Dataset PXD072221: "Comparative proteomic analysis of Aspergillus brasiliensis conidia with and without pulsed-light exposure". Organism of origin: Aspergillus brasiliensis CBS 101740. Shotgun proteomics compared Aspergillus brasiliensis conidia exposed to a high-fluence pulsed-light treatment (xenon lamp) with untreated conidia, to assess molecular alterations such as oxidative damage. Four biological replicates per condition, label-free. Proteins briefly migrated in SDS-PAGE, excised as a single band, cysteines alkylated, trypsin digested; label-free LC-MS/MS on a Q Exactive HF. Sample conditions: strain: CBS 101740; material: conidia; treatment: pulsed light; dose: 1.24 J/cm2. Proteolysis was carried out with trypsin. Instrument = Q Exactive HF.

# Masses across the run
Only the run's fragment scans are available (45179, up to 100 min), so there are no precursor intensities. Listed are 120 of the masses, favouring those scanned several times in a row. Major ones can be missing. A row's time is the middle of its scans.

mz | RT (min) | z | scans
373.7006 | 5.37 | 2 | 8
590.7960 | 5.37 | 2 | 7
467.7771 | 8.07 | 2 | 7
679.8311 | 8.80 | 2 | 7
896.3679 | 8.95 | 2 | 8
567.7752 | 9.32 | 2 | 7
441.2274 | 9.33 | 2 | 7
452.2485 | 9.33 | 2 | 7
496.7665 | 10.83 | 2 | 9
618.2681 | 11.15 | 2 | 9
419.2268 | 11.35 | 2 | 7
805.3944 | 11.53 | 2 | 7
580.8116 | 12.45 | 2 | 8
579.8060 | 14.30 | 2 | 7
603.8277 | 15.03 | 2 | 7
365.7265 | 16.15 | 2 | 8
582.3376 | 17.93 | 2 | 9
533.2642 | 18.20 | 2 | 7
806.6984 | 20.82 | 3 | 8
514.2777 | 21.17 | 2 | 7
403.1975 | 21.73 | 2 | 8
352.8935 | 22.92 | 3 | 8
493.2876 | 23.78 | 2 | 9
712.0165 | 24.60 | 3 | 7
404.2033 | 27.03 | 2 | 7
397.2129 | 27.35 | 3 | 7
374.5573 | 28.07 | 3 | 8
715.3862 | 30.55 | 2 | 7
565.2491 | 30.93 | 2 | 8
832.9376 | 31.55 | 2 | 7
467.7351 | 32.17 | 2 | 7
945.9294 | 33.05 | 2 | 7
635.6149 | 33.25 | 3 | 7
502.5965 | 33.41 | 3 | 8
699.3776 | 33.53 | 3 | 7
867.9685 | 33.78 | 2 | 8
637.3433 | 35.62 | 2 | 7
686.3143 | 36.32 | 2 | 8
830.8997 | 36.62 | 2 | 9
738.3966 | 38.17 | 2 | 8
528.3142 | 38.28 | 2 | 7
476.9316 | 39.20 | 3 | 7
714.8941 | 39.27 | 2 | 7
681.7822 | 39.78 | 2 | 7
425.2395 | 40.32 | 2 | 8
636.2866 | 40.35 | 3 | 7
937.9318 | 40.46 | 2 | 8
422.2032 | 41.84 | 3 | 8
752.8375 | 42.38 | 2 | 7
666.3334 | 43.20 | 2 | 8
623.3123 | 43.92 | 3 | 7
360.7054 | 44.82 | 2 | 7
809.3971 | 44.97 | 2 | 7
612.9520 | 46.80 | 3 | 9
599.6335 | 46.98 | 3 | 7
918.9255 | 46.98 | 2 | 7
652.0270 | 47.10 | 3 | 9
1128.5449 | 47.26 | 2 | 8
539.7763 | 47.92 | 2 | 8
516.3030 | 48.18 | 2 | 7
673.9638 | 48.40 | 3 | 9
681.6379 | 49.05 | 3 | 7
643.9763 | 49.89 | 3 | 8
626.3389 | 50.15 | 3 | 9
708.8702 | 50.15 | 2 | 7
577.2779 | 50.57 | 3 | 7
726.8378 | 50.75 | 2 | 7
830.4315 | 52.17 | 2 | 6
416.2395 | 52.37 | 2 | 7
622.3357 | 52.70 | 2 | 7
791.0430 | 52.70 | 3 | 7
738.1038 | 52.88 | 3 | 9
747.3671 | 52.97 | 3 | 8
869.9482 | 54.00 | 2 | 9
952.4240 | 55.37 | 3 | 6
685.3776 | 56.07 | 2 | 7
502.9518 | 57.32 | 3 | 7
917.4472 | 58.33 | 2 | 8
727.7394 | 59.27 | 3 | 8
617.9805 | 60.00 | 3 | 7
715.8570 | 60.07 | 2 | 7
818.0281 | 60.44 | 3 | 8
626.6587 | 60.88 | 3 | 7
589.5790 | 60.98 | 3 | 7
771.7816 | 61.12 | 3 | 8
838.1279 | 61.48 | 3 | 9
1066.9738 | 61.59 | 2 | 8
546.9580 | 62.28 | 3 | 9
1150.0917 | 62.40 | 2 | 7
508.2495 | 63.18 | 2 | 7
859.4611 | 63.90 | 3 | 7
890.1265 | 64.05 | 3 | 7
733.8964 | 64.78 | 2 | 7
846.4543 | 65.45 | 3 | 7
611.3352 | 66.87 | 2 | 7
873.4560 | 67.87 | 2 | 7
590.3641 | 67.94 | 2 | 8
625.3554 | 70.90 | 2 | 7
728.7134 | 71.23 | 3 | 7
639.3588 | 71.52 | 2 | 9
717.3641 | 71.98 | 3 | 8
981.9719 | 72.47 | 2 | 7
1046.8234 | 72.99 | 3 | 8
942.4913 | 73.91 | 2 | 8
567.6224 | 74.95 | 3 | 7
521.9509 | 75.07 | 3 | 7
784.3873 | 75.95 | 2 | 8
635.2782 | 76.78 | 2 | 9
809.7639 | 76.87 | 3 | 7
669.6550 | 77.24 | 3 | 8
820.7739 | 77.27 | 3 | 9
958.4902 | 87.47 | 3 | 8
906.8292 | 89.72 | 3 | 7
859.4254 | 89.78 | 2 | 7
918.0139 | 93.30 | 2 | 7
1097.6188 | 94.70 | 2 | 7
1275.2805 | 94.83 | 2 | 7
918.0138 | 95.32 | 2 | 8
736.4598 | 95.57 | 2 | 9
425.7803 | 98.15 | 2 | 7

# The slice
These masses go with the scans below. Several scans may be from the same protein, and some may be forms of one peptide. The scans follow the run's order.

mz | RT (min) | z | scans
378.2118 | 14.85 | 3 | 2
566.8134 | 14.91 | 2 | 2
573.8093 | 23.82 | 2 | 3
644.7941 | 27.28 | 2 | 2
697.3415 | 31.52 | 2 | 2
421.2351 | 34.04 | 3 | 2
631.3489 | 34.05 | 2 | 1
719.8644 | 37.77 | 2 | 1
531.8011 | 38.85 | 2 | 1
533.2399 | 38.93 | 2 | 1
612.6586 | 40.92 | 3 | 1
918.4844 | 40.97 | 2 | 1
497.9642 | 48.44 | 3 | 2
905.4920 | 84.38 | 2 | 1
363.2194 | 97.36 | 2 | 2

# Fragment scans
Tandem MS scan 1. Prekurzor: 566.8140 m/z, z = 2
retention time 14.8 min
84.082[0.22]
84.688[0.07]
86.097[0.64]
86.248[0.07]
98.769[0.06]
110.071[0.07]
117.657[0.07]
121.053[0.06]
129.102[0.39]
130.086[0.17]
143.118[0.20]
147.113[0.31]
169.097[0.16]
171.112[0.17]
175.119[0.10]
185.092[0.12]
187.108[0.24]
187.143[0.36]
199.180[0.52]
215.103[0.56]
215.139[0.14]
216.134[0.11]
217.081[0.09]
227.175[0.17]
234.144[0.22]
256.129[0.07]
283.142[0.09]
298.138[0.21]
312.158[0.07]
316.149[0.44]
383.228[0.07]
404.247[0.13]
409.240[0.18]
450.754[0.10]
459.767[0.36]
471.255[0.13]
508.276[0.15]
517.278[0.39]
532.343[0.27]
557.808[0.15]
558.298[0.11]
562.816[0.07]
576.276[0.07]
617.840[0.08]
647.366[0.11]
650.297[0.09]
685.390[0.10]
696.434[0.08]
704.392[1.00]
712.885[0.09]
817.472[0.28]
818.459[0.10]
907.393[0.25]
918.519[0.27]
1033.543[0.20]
Rank 1: VDTLGDKGLSK (confidence 99%)
Fragment ions: 147.113 y1 +K, 234.144 y2 +S, 404.247 y4 +GL, 532.343 y5 +K, 647.366 y6 +D, 704.392 y7 +G, 817.472 y8 +L, 409.240 y8++, 918.519 y9 +T, 459.767 y9++, 1033.543 y10 +D, 517.278 y10++, 215.103 b2 +VD, 316.149 b3 +T, 129.102 y1-H2O, 130.086 y1-NH3, 216.134 y2-H2O, 450.754 y9-H2O++, 508.276 y10-H2O++, 298.138 b3-H2O, 187.108 a2, 557.808 p-H2O++, 558.298 p-NH3++, 143.118 LG-CO internal, 171.112 LG internal, 187.143 TL-CO internal, 215.139 TL internal, 217.081 DT internal, 84.082 Imm-K-NH3, 86.097 Imm-L/I

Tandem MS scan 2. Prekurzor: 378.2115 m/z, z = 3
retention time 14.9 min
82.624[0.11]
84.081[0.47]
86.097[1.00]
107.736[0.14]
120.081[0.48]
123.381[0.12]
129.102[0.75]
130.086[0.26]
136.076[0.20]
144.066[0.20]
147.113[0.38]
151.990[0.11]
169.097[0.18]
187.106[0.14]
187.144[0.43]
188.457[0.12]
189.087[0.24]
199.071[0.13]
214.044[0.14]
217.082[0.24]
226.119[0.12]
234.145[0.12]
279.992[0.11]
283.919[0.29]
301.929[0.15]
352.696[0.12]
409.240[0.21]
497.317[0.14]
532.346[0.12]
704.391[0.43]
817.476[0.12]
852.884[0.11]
Same neutral mass as scan 1, at another charge and at about the same time. The peaks in common include that scan's y1, y2, y5, y7, y8 and y8++.
Rank 1: VDTLGDKGLSK (confidence 99%)
Fragment ions: 147.113 y1 +K, 234.145 y2 +S, 532.346 y5 +KGL, 704.391 y7 +GD, 352.696 y7++, 817.476 y8 +L, 409.240 y8++, 129.102 y1-H2O, 130.086 y1-NH3, 187.106 a2, 84.081 Imm-K-NH3, 86.097 Imm-L/I

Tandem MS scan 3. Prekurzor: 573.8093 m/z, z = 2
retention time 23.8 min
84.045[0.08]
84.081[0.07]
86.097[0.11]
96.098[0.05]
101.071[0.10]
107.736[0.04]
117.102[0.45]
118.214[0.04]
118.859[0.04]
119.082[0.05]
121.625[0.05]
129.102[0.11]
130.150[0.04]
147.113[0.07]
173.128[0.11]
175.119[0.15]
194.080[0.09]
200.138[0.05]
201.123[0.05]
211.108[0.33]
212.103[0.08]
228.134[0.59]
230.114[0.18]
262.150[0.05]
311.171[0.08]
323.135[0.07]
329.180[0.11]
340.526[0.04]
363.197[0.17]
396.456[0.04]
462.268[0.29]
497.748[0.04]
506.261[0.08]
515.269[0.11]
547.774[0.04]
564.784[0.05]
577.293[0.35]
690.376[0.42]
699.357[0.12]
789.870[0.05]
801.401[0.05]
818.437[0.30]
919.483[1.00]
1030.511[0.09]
Rank 1: VQTQIDVTSR (confidence 99%)
Fragment ions: 175.119 y1 +R, 262.150 y2 +S, 363.197 y3 +T, 462.268 y4 +V, 577.293 y5 +D, 690.376 y6 +I, 818.437 y7 +Q, 919.483 y8 +T, 228.134 b2 +VQ, 329.180 b3 +T, 801.401 y7-NH3, 1030.511 y9-NH3, 515.269 y9-H2O++, 211.108 b2-NH3, 311.171 b3-H2O, 200.138 a2, 173.128 VT-CO internal, 201.123 VT internal, 212.103 QT-H2O internal, 230.114 QT internal, 84.045 Imm-Q-NH3, 86.097 Imm-L/I, 101.071 Imm-Q

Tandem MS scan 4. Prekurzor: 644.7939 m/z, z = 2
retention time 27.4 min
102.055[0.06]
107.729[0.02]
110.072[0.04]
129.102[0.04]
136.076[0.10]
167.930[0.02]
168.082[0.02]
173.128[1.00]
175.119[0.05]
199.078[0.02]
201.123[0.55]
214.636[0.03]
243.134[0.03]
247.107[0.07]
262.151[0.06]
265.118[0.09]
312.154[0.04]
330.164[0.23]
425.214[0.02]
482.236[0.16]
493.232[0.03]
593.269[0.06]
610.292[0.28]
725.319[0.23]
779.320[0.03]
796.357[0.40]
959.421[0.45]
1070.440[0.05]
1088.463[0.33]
Rank 1: SLEYADQGYSR (confidence 99%)
Fragment ions: 175.119 y1 +R, 262.151 y2 +S, 425.214 y3 +Y, 482.236 y4 +G, 610.292 y5 +Q, 725.319 y6 +D, 796.357 y7 +A, 959.421 y8 +Y, 1088.463 y9 +E, 201.123 b2 +SL, 330.164 b3 +E, 493.232 b4 +Y, 593.269 y5-NH3, 312.154 b3-H2O, 173.128 a2, 243.134 LE internal, 102.055 Imm-E, 136.076 Imm-Y

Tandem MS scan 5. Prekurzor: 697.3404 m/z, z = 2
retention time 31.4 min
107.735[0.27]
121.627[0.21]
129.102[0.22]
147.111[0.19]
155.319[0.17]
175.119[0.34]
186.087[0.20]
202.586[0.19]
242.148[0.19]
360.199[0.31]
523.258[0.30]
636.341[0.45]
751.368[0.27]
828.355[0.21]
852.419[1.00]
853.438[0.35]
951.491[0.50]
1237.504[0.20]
Rank 1: EAGGQVTDIYGQR (confidence 99%)
Fragment ions: 175.119 y1 +R, 360.199 y3 +GQ, 523.258 y4 +Y, 636.341 y5 +I, 751.368 y6 +D, 852.419 y7 +T, 951.491 y8 +V, 186.087 GQ internal

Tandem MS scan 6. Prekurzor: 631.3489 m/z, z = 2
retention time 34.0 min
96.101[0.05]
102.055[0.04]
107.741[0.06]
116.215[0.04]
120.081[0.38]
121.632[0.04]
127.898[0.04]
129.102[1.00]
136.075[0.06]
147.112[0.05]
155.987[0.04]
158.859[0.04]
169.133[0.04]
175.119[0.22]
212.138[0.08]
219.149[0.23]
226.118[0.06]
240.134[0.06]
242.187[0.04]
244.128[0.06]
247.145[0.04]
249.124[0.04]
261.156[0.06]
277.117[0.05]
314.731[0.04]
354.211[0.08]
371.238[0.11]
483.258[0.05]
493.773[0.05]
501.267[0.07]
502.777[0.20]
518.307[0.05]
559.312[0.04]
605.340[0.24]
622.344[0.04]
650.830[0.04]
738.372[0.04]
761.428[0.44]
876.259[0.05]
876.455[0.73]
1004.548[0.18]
Rank 1: GSIKDGVSFPVR (confidence 99%)
Fragment ions: 175.119 y1 +R, 371.238 y3 +PV, 518.307 y4 +F, 605.340 y5 +S, 761.428 y7 +GV, 876.455 y8 +D, 1004.548 y9 +K, 502.777 y9++, 501.267 b5, 354.211 y3-NH3, 493.773 y9-H2O++, 240.134 b3-H2O, 483.258 b5-H2O, 622.344 p-H2O++, 242.187 IK internal, 244.128 KD internal, 120.081 Imm-F

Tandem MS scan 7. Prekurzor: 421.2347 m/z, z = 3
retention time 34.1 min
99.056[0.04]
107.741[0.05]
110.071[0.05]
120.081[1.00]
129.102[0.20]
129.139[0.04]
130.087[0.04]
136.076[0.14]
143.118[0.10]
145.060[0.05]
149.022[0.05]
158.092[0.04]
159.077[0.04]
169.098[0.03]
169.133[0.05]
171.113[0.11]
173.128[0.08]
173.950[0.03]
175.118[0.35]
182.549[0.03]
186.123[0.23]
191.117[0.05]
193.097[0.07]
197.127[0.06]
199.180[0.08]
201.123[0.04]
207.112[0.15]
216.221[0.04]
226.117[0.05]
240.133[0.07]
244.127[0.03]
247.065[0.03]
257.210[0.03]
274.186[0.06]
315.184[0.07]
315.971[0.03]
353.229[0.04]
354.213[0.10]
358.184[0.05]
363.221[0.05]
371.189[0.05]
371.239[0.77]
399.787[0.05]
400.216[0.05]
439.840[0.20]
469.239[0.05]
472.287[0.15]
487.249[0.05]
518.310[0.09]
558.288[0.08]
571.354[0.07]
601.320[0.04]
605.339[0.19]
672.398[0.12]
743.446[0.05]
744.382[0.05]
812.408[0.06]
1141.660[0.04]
The same neutral mass as scan 6, in a different charge state and at about the same time. The peaks in common include that scan's y1, y3, y4 and y5.
Rank 1: GSIKDGVSFPVR (confidence 99%)
Fragment ions: 175.118 y1 +R, 274.186 y2 +V, 371.239 y3 +P, 186.123 y3++, 518.310 y4 +F, 605.339 y5 +S, 145.060 b2 +GS, 558.288 b6, 744.382 b8 +VS, 158.092 y1-NH3, 353.229 y3-H2O, 354.213 y3-NH3, 240.133 b3-H2O, 169.133 PV-CO internal, 173.128 SI-CO internal, 197.127 PV internal, 201.123 SI internal, 244.127 KD internal, 400.216 KDGV internal, 120.081 Imm-F

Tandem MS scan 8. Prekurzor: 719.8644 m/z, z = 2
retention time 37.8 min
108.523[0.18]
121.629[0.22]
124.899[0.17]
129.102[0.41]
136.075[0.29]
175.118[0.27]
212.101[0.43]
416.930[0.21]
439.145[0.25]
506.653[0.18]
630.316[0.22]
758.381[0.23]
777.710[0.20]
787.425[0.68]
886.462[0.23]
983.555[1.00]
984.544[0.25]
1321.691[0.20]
Rank 1: NPDEPVPTVEVSR (confidence 90%)
Fragment ions: 175.118 y1 +R, 787.425 y7, 983.555 y9 +PV, 212.101 b2 +NP, 439.145 b4-NH3

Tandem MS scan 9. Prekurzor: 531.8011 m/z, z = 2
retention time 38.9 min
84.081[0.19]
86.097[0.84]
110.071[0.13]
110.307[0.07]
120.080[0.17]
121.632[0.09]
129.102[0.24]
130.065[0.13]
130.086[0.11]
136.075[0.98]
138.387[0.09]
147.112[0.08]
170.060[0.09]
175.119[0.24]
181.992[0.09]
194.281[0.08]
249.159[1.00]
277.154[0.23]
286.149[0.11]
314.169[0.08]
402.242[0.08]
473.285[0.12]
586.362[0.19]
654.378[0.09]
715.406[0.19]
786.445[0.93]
Rank 1: YIAELAVQR (confidence 99%)
Fragment ions: 175.119 y1 +R, 402.242 y3 +VQ, 473.285 y4 +A, 586.362 y5 +L, 715.406 y6 +E, 786.445 y7 +A, 277.154 b2 +YI, 286.149 y2-NH3, 249.159 a2, 314.169 IAE internal, 86.097 Imm-L/I, 136.075 Imm-Y

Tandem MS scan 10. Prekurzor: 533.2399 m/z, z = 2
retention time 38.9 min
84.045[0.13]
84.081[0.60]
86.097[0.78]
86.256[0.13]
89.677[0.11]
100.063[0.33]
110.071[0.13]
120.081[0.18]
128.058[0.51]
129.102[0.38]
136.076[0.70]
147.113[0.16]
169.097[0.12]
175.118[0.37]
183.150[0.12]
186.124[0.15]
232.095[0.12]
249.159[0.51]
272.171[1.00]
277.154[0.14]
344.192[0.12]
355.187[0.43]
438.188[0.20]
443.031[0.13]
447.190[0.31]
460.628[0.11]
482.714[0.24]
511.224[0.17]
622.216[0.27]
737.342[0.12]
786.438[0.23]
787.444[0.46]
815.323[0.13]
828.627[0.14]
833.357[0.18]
Rank 1: unassigned

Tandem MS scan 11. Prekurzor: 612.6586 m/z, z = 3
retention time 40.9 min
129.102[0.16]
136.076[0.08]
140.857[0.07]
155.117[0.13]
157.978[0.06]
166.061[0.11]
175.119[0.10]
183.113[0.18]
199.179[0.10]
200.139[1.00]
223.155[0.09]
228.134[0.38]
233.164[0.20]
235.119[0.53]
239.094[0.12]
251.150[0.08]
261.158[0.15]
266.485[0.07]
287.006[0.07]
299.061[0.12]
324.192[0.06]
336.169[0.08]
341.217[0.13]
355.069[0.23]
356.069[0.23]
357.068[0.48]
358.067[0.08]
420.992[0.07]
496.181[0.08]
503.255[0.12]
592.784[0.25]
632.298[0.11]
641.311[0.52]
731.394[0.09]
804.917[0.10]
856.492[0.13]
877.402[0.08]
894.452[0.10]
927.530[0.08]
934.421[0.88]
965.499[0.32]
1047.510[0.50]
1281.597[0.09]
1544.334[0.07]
Rank 1: NLILTPHIGGSTEEAQR (confidence 99%)
Fragment ions: 175.119 y1 +R, 503.255 y4 +EAQ, 632.298 y5 +E, 877.402 y8 +GST, 934.421 y9 +G, 1047.510 y10 +I, 592.784 y11++ +H, 641.311 y12++ +P, 804.917 y15++ +ILT, 228.134 b2 +NL, 341.217 b3 +I, 324.192 b3-NH3, 200.139 a2, 223.155 HI-CO internal, 235.119 PH internal, 251.150 HI internal

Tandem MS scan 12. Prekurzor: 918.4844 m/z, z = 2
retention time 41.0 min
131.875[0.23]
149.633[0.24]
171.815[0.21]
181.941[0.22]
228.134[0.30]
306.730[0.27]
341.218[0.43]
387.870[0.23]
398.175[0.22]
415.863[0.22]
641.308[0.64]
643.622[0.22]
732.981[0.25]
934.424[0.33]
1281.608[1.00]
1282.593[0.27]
The same neutral mass as scan 11, at another charge and at about the same time. Recurring here: that scan's b2, b3, y9 and y12++.
Rank 1: NLILTPHIGGSTEEAQR (confidence 90%)
Fragment ions: 934.424 y9, 1281.608 y12 +PHI, 641.308 y12++, 228.134 b2 +NL, 341.218 b3 +I

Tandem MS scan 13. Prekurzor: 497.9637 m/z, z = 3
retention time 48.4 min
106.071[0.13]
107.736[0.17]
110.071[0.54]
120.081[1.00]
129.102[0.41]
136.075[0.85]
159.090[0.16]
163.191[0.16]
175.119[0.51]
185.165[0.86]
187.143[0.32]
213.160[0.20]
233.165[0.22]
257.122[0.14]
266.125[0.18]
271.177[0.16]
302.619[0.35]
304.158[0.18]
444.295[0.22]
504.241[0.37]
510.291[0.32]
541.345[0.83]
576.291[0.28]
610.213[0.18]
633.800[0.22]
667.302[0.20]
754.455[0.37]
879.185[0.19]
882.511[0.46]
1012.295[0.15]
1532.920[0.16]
Rank 1: VIFIHQNVPGVLR (confidence 99%)
Fragment ions: 175.119 y1 +R, 444.295 y4 +GVL, 541.345 y5 +P, 271.177 y5++, 754.455 y7 +NV, 882.511 y8 +Q, 510.291 y9++ +H, 213.160 b2 +VI, 185.165 a2, 266.125 HQ internal, 110.071 Imm-H, 120.081 Imm-F

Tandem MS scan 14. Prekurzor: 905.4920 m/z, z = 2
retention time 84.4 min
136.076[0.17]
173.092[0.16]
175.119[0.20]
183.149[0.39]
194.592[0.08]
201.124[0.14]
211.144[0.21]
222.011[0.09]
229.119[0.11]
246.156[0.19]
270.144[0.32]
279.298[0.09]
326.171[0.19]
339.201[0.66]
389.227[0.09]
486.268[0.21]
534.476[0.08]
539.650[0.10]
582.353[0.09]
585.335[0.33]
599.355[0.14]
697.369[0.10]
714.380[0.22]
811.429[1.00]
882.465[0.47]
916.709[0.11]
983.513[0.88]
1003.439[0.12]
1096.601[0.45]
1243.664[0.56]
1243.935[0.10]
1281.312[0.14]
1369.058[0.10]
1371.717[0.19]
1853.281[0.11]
Rank 1: DLPIQFLTAPEPLEAR (confidence 99%)
Fragment ions: 175.119 y1 +R, 246.156 y2 +A, 585.335 y5 +PLE, 811.429 y7 +PE, 882.465 y8 +A, 983.513 y9 +T, 1243.664 y11 +FL, 1371.717 y12 +Q, 229.119 b2 +DL, 326.171 b3 +P, 714.380 b6 +IQF, 1096.601 b10, 201.124 a2, 173.092 TA internal, 183.149 LP-CO internal, 211.144 LP internal, 270.144 TAP internal, 339.201 PIQ internal, 486.268 PIQF internal, 599.355 PIQFL internal

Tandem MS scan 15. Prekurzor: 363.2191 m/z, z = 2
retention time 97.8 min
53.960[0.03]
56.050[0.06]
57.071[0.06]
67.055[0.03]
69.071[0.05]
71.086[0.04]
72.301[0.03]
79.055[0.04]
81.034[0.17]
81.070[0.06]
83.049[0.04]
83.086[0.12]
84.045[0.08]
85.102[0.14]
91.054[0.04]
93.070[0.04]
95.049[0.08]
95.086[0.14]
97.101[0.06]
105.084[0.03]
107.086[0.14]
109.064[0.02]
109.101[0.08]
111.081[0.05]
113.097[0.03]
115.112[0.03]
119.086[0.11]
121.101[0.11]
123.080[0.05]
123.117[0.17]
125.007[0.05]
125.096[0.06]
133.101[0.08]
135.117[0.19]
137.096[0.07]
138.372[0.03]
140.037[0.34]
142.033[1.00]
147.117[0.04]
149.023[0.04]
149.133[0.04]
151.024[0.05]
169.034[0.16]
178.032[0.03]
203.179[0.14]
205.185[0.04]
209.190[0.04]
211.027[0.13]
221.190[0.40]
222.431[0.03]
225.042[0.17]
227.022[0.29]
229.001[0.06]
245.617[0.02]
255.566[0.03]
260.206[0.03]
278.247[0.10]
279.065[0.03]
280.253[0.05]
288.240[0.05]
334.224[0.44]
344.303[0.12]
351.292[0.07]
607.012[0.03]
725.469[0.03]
Rank 1: unknown

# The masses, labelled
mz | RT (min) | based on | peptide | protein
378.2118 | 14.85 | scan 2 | VDTLGDKGLSK | Pathogenesis associated protein Cap20 (A0A1L9UG54)
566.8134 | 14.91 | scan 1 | VDTLGDKGLSK | Pathogenesis associated protein Cap20 (A0A1L9UG54)
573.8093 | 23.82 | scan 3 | VQTQIDVTSR | t-SNARE coiled-coil homology domain-containing protein (A0A1L9U4B8)
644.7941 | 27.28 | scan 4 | SLEYADQGYSR | Pathogenesis associated protein Cap20 (A0A1L9UG54)
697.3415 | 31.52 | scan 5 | EAGGQVTDIYGQR | 3'(2'),5'-bisphosphate nucleotidase (A0A1L9V278)
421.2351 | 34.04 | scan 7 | GSIKDGVSFPVR | Pathogenesis associated protein Cap20 (A0A1L9UG54)
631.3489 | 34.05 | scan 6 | GSIKDGVSFPVR | Pathogenesis associated protein Cap20 (A0A1L9UG54)
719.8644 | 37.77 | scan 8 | NPDEPVPTVEVSR | Ribophorin II C-terminal domain-containing protein (A0A1L9UHW2)
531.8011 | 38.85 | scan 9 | YIAELAVQR | 3'(2'),5'-bisphosphate nucleotidase (A0A1L9V278)
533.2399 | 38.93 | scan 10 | not assigned | -
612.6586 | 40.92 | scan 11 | NLILTPHIGGSTEEAQR | Phosphoglycerate dehydrogenase (A0A1L9UB71)
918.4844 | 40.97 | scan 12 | NLILTPHIGGSTEEAQR | Phosphoglycerate dehydrogenase (A0A1L9UB71)
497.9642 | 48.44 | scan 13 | VIFIHQNVPGVLR | Phosphoglycerate dehydrogenase (A0A1L9UB71)
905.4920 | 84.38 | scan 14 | DLPIQFLTAPEPLEAR | Ribophorin II C-terminal domain-containing protein (A0A1L9UHW2)
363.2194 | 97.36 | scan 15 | not assigned | -

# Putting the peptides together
- Scans 1, 2, 4, 6 and 7: 3 peptides of Pathogenesis associated protein Cap20 (ASPBRDRAFT_44872, A0A1L9UG54). These scans cover residues 49-59, 82-92 and 109-120 of its 188 residues.
- Scans 5 and 9: 2 peptides of 3'(2'),5'-bisphosphate nucleotidase (ASPBRDRAFT_50824, A0A1L9V278). These scans cover residues 73-81 and 369-381 of its 417 residues.
- Scans 8 and 14: 2 peptides of Ribophorin II C-terminal domain-containing protein (ASPBRDRAFT_44099, A0A1L9UHW2). These scans cover residues 119-134 and 158-170 of its 289 residues.
- Scans 11, 12 and 13: 2 peptides of Phosphoglycerate dehydrogenase (ASPBRDRAFT_184765, A0A1L9UB71). These scans cover residues 346-362 and 405-417 of its 490 residues.